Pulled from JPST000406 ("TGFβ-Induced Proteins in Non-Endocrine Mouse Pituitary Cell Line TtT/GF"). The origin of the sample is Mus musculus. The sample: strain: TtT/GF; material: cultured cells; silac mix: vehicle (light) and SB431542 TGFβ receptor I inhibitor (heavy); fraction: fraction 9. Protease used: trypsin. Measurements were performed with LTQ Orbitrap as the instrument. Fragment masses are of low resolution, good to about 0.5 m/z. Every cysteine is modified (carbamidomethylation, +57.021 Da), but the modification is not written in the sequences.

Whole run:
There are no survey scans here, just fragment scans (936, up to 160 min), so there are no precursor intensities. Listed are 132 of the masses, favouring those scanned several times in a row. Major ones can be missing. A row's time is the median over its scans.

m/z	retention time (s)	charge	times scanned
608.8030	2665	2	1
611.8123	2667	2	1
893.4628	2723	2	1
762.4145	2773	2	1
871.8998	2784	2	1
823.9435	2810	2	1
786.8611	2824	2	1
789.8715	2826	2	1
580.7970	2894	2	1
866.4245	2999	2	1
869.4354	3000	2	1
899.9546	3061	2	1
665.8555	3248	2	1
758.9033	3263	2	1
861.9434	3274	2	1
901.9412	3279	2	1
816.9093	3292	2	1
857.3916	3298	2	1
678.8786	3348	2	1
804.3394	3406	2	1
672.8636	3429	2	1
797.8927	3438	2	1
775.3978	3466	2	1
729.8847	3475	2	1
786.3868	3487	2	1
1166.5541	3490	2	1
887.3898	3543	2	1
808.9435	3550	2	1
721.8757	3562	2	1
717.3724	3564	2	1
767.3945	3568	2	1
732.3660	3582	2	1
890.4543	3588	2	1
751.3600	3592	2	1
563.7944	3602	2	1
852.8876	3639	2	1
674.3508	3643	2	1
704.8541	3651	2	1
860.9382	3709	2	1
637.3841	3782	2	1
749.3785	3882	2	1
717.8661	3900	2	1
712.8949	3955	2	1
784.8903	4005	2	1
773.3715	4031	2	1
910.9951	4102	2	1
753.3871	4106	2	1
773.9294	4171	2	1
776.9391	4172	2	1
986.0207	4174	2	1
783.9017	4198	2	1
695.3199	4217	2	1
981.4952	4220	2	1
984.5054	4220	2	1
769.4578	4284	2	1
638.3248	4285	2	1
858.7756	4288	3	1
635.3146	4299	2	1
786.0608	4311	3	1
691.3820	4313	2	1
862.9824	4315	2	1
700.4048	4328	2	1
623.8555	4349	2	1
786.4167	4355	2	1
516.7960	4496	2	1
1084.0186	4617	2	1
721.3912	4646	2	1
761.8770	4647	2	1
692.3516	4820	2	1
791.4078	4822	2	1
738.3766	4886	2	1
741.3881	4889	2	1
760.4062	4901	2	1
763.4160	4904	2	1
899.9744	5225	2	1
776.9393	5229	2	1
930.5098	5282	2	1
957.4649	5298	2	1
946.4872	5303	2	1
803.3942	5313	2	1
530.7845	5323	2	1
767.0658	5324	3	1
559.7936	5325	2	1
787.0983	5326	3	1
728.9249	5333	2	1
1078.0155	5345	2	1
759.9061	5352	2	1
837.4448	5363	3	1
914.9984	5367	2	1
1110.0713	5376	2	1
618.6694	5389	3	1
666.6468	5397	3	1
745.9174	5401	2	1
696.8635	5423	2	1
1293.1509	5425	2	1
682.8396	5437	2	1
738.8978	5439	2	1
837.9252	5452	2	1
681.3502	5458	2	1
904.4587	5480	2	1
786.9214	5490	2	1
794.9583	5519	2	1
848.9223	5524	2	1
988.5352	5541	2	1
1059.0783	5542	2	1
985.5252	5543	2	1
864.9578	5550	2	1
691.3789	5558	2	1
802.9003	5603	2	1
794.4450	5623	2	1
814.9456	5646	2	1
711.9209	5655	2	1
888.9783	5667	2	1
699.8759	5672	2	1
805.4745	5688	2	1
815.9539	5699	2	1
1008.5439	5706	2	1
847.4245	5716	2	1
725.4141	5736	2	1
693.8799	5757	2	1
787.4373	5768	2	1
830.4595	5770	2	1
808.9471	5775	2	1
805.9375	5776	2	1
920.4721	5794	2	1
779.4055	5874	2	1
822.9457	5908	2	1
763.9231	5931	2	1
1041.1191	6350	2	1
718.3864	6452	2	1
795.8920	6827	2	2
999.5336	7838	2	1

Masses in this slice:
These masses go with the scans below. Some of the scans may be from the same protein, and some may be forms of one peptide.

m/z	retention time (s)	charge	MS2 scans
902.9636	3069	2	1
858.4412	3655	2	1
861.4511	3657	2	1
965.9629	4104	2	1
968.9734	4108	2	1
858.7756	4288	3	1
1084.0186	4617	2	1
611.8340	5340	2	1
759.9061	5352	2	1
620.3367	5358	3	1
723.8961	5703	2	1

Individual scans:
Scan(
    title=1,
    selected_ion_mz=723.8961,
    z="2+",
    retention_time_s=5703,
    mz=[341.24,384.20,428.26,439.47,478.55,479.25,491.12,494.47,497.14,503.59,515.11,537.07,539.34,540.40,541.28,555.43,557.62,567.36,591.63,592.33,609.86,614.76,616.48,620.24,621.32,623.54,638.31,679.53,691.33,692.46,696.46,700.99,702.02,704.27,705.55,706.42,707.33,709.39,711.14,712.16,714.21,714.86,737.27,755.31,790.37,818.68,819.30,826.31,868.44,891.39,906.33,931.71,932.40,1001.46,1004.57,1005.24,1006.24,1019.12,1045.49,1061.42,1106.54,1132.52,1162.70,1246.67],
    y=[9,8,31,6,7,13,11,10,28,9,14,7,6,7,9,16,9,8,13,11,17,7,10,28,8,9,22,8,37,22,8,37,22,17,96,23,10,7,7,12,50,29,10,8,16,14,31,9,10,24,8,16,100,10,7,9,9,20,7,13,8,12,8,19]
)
Likeliest peptide: SINSILDYISTSK[Label:13C(6)]
Assignment confidence: 0.99
Protein: COP9 signalosome complex subunit 2 (Cops2, P61202)
What each peak is: 341.24 (y3), 384.20 (b4-H2O), 428.26 (y4), 497.14 (b5-H2O), 515.11 (b5), 541.28 (y5), 614.76 (y11-H2O 2+), 704.27 (y6), 714.86 (prec-H2O 2+), 819.30 (y7), 906.33 (b8), 932.40 (y8), 1001.46 (b9-H2O), 1045.49 (y9), 1106.54 (b10), 1132.52 (y10), 1246.67 (y11)

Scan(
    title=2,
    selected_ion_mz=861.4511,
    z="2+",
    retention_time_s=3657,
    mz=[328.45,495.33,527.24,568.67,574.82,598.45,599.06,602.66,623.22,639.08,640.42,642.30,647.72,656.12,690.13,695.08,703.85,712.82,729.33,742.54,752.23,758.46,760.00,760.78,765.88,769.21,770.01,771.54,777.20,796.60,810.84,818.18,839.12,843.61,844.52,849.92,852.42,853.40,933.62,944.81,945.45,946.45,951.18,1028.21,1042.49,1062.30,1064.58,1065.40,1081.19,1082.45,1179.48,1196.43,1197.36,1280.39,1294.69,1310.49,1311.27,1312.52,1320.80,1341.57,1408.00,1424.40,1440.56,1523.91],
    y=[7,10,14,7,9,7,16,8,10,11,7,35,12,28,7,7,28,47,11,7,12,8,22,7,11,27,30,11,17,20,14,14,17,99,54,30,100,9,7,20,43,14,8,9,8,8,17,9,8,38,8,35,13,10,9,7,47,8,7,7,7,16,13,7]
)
Likeliest peptide: LALLDNHSSEFNVTR[Label:13C(6)]
Assignment confidence: 0.99
Protein: Lon protease homolog, mitochondrial (Lonp1, Q8CGK3)
What each peak is: 495.33 (y4), 599.06 (y10 2+), 623.22 (b6-NH3), 640.42 (b6), 642.30 (y5), 656.12 (y11 2+), 703.85 (y12-H2O 2+), 712.82 (y12 2+), 769.21 (y13 2+), 771.54 (b14 2+ or y6), 777.20 (b7), 852.42 (prec-H2O 2+), 945.45 (y8), 946.45 (y8 isotope), 951.18 (b9), 1062.30 (b10-H2O), 1082.45 (y9), 1179.48 (y10-NH3), 1196.43 (y10), 1197.36 (y10 isotope), 1311.27 (y11), 1341.57 (b12), 1424.40 (y12), 1440.56 (b13)

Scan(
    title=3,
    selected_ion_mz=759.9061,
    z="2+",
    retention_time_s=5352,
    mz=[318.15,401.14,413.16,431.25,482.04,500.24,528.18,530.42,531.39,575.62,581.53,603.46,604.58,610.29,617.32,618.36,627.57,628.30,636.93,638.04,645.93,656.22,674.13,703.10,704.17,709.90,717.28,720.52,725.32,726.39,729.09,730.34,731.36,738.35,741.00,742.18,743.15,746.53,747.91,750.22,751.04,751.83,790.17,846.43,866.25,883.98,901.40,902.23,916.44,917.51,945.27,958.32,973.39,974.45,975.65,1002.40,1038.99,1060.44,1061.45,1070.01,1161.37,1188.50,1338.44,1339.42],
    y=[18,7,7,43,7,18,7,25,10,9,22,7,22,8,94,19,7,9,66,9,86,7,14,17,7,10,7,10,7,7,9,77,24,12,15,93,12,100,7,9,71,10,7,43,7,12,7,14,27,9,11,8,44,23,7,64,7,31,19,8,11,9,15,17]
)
Likeliest peptide: LDETSGWLSVLHR[Label:13C(6)]
Assignment confidence: 0.99
Protein: Protocadherin 7 (Pcdh7, A0A0A6YY83)
What each peak is: 318.15 (y2), 413.16 (y3-H2O), 431.25 (y3), 528.18 (b5-H2O), 530.42 (y4), 531.39 (y4 isotope), 581.53 (y10 2+), 617.32 (y5), 618.36 (y5 isotope), 636.93 (y11-H2O 2+), 645.93 (y11 2+), 730.34 (y6), 731.36 (y6 isotope), 751.04 (prec-H2O 2+), 902.23 (b8), 916.44 (y7), 917.51 (y7 isotope), 973.39 (y8), 974.45 (y8 isotope), 1060.44 (y9), 1061.45 (y9 isotope), 1161.37 (y10), 1338.44 (b12)

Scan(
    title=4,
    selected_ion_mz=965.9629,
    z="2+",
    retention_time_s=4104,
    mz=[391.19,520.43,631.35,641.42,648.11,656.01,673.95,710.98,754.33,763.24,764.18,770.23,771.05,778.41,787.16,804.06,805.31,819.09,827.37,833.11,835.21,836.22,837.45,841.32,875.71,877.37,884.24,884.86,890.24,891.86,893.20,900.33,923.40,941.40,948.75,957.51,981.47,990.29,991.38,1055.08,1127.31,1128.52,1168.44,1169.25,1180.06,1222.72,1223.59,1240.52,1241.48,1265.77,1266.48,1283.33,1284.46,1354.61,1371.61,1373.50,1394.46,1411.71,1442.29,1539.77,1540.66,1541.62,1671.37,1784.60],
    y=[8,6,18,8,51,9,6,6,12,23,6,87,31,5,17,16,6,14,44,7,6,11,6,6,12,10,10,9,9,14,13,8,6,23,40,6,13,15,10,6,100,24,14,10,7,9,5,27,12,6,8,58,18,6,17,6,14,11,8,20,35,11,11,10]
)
Likeliest peptide: YNNPAMLHNIDQEMLK
Assignment confidence: 0.99
Protein: COP9 signalosome complex subunit 3 (Cops3, O88543)
What each peak is: 391.19 (y3), 648.11 (y5), 673.95 (b6-NH3), 763.24 (y6), 764.18 (y6 isotope), 770.23 (y13 2+), 787.16 (b7-NH3), 804.06 (b7), 827.37 (y14 2+), 836.22 (b14 2+), 923.40 (b8-H2O), 941.40 (b8), 990.29 (y8), 991.38 (y8 isotope), 1127.31 (y9), 1168.44 (b10), 1169.25 (b10 isotope), 1240.52 (y10), 1241.48 (y10 isotope), 1266.48 (b11-NH3), 1283.33 (b11), 1284.46 (b11 isotope), 1354.61 (y11-NH3), 1371.61 (y11), 1394.46 (b12-NH3), 1411.71 (b12), 1539.77 (y13), 1540.66 (b13), 1541.62 (b13 isotope), 1671.37 (b14), 1784.60 (b15)

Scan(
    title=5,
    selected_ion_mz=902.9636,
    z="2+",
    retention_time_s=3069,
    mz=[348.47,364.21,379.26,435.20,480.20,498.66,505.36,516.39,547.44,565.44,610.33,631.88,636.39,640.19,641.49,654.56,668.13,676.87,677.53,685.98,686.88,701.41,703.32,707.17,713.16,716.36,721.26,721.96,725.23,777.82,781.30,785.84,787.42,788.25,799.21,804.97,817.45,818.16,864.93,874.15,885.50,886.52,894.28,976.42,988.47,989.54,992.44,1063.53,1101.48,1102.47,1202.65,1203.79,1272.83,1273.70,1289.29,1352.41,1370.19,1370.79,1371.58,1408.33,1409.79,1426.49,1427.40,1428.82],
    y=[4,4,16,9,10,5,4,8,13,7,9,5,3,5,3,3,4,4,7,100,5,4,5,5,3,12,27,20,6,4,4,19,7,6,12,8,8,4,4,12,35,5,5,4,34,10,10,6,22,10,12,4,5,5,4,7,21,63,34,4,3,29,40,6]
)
Likeliest peptide: SFEAPATINSASLHPEK[Label:13C(6)]
Assignment confidence: 0.99
Protein: Serine-threonine kinase receptor-associated protein (Strap, Q9Z1Z2)
What each peak is: 364.21 (b3), 379.26 (y3), 435.20 (b4), 516.39 (y4), 685.98 (y13 2+), 716.36 (y6), 721.26 (y14 2+), 785.84 (y15 2+), 787.42 (y7), 799.21 (b8-H2O), 817.45 (b8), 988.47 (y9), 989.54 (y9 isotope), 1101.48 (y10), 1102.47 (y10 isotope), 1202.65 (y11), 1203.79 (y11 isotope), 1273.70 (y12), 1370.79 (y13), 1409.79 (b14-NH3), 1426.49 (b14)

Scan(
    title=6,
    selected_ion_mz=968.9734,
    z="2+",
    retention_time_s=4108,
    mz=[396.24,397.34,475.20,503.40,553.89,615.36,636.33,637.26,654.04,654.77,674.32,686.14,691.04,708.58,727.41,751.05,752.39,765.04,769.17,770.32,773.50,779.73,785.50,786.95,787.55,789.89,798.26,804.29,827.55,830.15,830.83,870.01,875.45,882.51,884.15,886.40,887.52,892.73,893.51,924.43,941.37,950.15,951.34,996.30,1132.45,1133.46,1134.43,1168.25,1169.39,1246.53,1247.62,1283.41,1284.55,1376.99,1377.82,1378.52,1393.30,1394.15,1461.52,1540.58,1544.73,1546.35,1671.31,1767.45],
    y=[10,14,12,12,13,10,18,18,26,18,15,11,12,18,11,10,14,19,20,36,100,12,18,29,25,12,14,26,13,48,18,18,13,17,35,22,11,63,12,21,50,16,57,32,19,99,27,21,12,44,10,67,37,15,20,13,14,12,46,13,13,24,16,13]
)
Compared with scan 4, this peptide measures about 6.02 Da heavier. The peaks in common include scan 4's b7, b8, b10, b11 and b13. Moved by the same mass: that scan's y3 to 397.34, y5 to 654.04, y6 to 769.17, y8 to 996.30, y9 to 1133.46.
Likeliest peptide: YNNPAMLHNIDQEMLK[Label:13C(6)]
Assignment confidence: 0.99
Protein: COP9 signalosome complex subunit 3 (Cops3, O88543)
What each peak is: 397.34 (y3), 654.04 (y5), 674.32 (b6-NH3), 691.04 (b6), 769.17 (y6), 773.50 (y13 2+), 804.29 (b7), 830.15 (y14 2+), 882.51 (y7), 892.73 (b15 2+), 941.37 (b8), 996.30 (y8), 1133.46 (y9), 1134.43 (y9 isotope), 1168.25 (b10), 1169.39 (b10 isotope), 1246.53 (y10), 1247.62 (y10 isotope), 1283.41 (b11), 1284.55 (b11 isotope), 1540.58 (b13)

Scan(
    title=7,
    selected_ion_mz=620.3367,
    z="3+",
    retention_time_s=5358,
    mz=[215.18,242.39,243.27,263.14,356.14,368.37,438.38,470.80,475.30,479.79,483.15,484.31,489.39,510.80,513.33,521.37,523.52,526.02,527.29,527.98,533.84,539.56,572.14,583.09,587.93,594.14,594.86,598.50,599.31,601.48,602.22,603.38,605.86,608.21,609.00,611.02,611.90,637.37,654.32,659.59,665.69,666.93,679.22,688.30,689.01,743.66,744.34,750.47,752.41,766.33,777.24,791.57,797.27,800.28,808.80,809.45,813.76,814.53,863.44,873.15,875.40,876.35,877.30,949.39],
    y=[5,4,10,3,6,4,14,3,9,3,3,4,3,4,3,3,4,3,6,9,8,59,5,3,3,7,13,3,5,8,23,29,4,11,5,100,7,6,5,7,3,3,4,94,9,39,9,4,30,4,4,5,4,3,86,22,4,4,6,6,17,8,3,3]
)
Likeliest peptide: LELQGIQGAVDHAAAFGR[Label:13C(6)]
Assignment confidence: 0.99
Protein: Glyoxalase domain-containing protein 4 (Glod4, Q9CPV4)
What each peak is: 215.18 (a2), 243.27 (b2), 356.14 (b3), 438.38 (y4-H2O), 475.30 (y9 2+), 484.31 (b4), 510.80 (y10 2+), 527.29 (y5), 533.84 (y16-H2O 3+), 539.56 (y11 2+), 603.38 (y12 2+), 637.37 (b6-NH3), 654.32 (b6), 666.93 (b13 2+), 688.30 (y14 2+), 752.41 (y15 2+), 808.80 (y16 2+), 949.39 (y9)

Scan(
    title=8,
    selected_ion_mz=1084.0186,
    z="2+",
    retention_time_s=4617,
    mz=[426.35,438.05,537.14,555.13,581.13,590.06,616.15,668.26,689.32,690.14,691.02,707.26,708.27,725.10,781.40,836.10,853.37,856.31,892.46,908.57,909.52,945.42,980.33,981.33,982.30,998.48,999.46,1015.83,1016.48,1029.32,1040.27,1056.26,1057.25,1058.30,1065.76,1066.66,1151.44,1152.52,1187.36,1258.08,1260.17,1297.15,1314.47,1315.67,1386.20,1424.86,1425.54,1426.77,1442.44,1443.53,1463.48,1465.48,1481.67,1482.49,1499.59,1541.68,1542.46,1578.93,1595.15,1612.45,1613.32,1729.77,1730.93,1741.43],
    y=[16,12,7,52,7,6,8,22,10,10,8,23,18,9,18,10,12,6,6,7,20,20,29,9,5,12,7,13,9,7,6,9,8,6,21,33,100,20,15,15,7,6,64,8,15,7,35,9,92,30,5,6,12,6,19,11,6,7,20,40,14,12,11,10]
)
Likeliest peptide: NYCSTVQYGNAQIIECLK[Label:13C(6)]
Assignment confidence: 0.99
Protein: Golgi apparatus protein 1 (Glg1, Q61543)
What each peak is: 438.05 (b3), 537.14 (y4-H2O), 555.13 (y4), 668.26 (y5), 707.26 (b6-H2O), 725.10 (b6), 781.40 (y6), 836.10 (b7-NH3), 853.37 (b7), 856.31 (y15-H2O 2+), 892.46 (y7-NH3), 909.52 (y7), 945.42 (y16 2+), 980.33 (y8), 981.33 (y8 isotope), 1016.48 (b8), 1056.26 (b9-NH3), 1151.44 (y10), 1152.52 (y10 isotope), 1187.36 (b10), 1314.47 (y11), 1315.67 (y11 isotope), 1386.20 (b12), 1425.54 (y12-NH3), 1442.44 (y12), 1443.53 (y12 isotope), 1499.59 (b13), 1541.68 (y13), 1612.45 (b14), 1613.32 (b14 isotope), 1729.77 (y15), 1730.93 (y15 isotope), 1741.43 (b15)

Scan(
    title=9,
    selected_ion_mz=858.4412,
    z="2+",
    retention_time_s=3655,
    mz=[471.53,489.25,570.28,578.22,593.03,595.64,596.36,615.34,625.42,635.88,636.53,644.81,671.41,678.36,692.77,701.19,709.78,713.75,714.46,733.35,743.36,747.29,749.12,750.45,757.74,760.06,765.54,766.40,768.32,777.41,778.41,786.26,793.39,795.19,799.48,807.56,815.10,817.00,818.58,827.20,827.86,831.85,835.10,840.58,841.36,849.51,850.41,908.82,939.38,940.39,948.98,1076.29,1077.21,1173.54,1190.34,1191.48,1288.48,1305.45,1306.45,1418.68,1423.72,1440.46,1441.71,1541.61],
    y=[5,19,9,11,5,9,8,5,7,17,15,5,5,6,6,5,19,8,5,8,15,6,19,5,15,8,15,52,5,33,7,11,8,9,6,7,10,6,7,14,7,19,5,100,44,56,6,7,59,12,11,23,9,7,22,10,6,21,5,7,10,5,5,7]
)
Relative to scan 2, this peptide measures about 6.02 Da lighter. Shared peaks include that scan's b7 and b13. Shifted by that mass, divided by the ion's charge: scan 2's y4 to 489.25, y8 to 939.38, y9 to 1076.29, y10 to 1190.34, y10 2+ to 595.64.
Likeliest peptide: LALLDNHSSEFNVTR
Assignment confidence: 0.99
Protein: Lon protease homolog, mitochondrial (Lonp1, Q8CGK3)
What each peak is: 489.25 (y4), 595.64 (y10 2+), 709.78 (y12 2+), 747.29 (y6-H2O), 765.54 (y6), 766.40 (y13 2+), 777.41 (b7), 778.41 (b7 isotope), 849.51 (prec-H2O 2+), 939.38 (y8), 940.39 (y8 isotope), 1076.29 (y9), 1077.21 (y9 isotope), 1173.54 (y10-NH3), 1190.34 (y10), 1191.48 (y10 isotope), 1288.48 (y11-NH3), 1305.45 (y11), 1306.45 (y11 isotope), 1418.68 (y12), 1423.72 (b13-NH3), 1440.46 (b13), 1541.61 (b14)

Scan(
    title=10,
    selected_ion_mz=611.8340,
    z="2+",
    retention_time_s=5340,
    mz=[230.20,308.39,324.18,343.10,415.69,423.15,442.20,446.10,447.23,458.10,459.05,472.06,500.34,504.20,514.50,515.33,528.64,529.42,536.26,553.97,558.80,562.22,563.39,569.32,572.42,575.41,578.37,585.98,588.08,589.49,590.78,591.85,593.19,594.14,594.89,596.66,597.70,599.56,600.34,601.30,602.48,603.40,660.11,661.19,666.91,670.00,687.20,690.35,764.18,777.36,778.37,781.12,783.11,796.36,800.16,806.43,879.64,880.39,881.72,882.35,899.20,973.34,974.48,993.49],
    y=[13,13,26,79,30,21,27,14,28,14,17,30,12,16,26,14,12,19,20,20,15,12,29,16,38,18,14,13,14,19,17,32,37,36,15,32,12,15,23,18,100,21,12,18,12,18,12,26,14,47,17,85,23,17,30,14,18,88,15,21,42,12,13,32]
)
Likeliest peptide: NDIVNMLVGNK[Label:13C(6)]
Assignment confidence: 0.99
Protein: Ras-related protein Rab-18 (Rab18, P35293)
What each peak is: 324.18 (y3), 343.10 (b3), 423.15 (y4), 442.20 (b4), 536.26 (y5), 602.48 (prec-H2O 2+), 687.20 (b6), 781.12 (y7), 800.16 (b7), 880.39 (y8), 882.35 (b8-NH3), 899.20 (b8), 993.49 (y9)

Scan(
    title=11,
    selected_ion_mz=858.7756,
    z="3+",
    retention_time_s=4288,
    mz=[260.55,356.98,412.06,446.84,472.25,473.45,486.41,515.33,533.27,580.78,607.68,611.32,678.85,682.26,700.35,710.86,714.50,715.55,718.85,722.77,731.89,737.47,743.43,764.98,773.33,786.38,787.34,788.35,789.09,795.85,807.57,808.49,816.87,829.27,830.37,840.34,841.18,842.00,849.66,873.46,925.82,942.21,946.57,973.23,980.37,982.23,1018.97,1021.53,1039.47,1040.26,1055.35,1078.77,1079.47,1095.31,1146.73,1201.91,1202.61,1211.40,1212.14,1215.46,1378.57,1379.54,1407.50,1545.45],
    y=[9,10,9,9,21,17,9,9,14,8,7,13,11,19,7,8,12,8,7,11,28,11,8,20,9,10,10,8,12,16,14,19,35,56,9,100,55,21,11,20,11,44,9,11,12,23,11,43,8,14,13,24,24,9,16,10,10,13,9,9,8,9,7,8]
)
Likeliest peptide: AVLK[Label:13C(6)]DPNDHTVCYLLFANQSEK[Label:13C(6)]
Assignment confidence: 0.99
Protein: NADH-cytochrome b5 reductase 3 (Cyb5r3, Q9DCN2)
What each peak is: 515.33 (b5-H2O), 533.27 (b5), 611.32 (y5), 678.85 (b12 2+), 682.26 (y6), 816.87 (b14 2+), 829.27 (y7), 830.37 (y7 isotope), 873.46 (b15 2+), 942.21 (y8), 973.23 (y16 2+ or b17-H2O 2+), 982.23 (b17 2+), 1021.53 (y17 2+), 1039.47 (b18 2+), 1055.35 (y9), 1078.77 (y18 2+), 1202.61 (y20 2+ or b21-H2O 2+), 1211.40 (b21 2+), 1378.57 (y11)

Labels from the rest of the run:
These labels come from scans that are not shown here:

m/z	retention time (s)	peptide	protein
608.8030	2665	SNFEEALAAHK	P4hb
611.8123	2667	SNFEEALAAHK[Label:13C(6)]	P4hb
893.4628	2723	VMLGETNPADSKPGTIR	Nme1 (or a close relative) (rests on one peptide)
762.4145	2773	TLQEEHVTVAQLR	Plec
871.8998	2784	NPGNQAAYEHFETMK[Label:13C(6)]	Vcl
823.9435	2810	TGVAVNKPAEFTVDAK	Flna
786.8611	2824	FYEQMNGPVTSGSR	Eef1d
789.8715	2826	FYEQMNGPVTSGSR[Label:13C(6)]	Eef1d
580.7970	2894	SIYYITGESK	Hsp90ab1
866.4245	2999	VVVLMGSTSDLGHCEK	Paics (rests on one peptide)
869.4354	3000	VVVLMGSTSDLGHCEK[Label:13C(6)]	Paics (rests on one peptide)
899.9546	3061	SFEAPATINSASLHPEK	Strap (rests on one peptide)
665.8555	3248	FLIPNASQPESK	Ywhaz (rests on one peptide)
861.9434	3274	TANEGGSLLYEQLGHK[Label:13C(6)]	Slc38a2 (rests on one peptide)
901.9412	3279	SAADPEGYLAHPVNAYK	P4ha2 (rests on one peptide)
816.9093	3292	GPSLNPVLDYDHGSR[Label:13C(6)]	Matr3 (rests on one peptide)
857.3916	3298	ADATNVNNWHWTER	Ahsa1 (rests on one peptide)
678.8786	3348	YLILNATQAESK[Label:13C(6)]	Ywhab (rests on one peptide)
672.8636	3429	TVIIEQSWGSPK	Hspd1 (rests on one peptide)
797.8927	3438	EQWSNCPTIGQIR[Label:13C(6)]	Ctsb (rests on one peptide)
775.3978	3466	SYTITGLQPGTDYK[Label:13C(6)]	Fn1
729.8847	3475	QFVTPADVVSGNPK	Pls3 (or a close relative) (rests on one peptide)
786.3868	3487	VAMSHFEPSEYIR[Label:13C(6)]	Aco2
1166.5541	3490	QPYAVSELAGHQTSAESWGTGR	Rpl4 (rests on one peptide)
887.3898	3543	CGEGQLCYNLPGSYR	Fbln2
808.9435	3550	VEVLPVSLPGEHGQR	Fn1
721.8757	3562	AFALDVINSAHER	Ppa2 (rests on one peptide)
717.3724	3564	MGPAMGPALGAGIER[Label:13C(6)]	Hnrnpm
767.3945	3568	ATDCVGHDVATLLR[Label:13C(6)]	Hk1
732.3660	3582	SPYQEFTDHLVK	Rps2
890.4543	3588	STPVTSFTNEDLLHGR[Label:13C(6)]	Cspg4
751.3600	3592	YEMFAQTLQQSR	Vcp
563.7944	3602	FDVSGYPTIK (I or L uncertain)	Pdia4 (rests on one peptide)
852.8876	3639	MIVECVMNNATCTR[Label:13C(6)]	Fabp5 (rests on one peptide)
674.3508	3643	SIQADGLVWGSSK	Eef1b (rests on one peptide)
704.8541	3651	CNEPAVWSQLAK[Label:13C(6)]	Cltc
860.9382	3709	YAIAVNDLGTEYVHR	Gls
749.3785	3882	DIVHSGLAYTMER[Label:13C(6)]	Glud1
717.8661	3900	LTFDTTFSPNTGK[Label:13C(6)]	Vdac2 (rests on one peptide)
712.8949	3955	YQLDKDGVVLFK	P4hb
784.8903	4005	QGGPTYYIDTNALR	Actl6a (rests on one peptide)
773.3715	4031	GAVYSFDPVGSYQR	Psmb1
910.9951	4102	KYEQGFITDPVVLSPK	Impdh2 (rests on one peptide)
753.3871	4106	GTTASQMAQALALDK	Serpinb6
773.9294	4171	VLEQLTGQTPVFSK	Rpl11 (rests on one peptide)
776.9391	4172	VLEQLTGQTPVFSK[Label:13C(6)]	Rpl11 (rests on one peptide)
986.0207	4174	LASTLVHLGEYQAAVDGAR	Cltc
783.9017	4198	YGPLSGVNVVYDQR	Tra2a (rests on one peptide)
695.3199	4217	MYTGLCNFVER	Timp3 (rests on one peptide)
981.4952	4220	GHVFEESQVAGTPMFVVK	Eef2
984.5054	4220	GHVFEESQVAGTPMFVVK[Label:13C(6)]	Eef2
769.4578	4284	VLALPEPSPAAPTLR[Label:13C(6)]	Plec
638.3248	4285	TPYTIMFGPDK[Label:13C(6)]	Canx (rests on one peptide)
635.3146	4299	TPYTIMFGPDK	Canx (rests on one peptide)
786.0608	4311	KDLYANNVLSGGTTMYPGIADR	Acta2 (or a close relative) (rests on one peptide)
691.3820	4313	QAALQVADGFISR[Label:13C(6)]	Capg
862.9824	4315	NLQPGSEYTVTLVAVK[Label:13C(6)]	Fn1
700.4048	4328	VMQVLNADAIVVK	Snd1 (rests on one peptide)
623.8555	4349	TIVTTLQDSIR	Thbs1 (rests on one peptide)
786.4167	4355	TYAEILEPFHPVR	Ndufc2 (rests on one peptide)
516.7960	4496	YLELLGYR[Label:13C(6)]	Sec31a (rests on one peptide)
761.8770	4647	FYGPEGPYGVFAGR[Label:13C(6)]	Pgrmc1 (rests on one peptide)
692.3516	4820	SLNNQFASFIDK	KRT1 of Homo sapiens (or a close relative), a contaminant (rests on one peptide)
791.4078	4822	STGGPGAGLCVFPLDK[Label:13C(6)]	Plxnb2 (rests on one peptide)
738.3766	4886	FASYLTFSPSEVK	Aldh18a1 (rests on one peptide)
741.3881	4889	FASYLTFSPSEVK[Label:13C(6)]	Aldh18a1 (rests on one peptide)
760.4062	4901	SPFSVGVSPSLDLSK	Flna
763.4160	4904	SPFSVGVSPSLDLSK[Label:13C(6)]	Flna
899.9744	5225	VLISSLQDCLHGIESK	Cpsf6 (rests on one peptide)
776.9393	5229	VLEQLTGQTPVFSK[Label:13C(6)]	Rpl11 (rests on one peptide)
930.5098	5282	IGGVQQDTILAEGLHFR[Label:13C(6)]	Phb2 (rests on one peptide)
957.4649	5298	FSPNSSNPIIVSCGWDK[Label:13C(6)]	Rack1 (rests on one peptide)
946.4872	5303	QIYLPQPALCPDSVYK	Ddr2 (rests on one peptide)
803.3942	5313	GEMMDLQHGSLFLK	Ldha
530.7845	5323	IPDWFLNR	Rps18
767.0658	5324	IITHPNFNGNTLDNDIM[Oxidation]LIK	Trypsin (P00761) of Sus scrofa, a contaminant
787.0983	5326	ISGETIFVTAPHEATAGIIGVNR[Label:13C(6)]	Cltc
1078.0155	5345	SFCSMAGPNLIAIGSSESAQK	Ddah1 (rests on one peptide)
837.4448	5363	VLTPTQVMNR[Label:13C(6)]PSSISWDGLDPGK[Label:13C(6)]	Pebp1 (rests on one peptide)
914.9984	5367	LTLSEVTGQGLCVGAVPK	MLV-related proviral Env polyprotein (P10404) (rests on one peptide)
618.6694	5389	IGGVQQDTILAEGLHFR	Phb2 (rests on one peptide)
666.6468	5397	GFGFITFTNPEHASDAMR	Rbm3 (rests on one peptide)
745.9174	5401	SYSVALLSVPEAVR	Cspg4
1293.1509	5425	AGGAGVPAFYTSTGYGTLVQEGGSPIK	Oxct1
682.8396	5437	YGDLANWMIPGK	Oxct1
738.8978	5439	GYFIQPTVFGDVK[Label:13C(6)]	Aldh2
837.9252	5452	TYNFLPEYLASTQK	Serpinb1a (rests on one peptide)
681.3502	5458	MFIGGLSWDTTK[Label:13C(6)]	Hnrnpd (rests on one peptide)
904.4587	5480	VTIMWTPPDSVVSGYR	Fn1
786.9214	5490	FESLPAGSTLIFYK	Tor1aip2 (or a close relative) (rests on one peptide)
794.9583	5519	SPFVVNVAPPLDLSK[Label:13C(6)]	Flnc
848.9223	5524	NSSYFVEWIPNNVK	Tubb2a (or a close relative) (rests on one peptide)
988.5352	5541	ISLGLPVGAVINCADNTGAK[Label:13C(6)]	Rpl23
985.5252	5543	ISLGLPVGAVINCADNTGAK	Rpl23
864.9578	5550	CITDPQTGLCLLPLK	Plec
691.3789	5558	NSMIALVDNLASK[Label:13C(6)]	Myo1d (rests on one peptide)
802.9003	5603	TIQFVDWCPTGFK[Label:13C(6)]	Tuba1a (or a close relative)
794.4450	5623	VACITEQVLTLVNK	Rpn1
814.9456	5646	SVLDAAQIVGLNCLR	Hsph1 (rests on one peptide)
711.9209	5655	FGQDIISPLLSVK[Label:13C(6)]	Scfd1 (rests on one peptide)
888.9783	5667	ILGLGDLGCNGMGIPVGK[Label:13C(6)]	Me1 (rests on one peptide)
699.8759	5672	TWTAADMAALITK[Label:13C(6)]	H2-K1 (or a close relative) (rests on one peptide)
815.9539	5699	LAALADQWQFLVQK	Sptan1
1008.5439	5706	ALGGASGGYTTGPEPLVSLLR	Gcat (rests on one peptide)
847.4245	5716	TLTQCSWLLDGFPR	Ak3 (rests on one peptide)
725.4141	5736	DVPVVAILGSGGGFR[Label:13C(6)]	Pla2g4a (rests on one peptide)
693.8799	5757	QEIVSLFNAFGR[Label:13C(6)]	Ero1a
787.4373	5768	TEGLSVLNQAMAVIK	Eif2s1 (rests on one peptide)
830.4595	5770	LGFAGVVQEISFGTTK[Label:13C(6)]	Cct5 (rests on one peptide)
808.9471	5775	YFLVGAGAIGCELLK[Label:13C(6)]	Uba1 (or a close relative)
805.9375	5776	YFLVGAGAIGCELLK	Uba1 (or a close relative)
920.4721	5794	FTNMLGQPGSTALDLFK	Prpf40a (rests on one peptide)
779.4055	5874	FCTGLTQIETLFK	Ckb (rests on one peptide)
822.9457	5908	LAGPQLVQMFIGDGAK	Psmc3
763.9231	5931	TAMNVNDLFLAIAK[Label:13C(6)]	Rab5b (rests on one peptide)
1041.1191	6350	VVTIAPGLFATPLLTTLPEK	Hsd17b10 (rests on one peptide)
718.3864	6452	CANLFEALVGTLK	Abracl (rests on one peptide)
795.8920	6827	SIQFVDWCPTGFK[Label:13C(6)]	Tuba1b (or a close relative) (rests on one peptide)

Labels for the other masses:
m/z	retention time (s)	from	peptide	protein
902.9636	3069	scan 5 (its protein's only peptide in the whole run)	SFEAPATINSASLHPEK[Label:13C(6)]	Strap (rests on one peptide)
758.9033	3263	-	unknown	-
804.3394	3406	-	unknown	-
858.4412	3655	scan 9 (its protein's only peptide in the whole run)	LALLDNHSSEFNVTR	Lonp1 (rests on one peptide)
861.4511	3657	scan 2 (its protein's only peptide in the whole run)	LALLDNHSSEFNVTR[Label:13C(6)]	Lonp1 (rests on one peptide)
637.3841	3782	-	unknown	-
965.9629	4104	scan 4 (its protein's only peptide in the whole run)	YNNPAMLHNIDQEMLK	Cops3 (rests on one peptide)
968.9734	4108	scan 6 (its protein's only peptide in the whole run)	YNNPAMLHNIDQEMLK[Label:13C(6)]	Cops3 (rests on one peptide)
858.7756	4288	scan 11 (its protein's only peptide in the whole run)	AVLK[Label:13C(6)]DPNDHTVCYLLFANQSEK[Label:13C(6)]	Cyb5r3 (rests on one peptide)
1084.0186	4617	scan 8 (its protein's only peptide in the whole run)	NYCSTVQYGNAQIIECLK[Label:13C(6)]	Glg1 (rests on one peptide)
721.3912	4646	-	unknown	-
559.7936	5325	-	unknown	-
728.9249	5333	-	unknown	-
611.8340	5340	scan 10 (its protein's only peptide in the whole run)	NDIVNMLVGNK[Label:13C(6)]	Rab18 (rests on one peptide)
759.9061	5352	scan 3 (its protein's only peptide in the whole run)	LDETSGWLSVLHR[Label:13C(6)]	Pcdh7 (rests on one peptide)
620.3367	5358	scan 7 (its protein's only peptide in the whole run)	LELQGIQGAVDHAAAFGR[Label:13C(6)]	Glod4 (rests on one peptide)
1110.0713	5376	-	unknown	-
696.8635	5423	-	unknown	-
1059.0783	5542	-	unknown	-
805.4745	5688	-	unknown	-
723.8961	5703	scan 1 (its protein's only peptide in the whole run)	SINSILDYISTSK[Label:13C(6)]	Cops2 (rests on one peptide)
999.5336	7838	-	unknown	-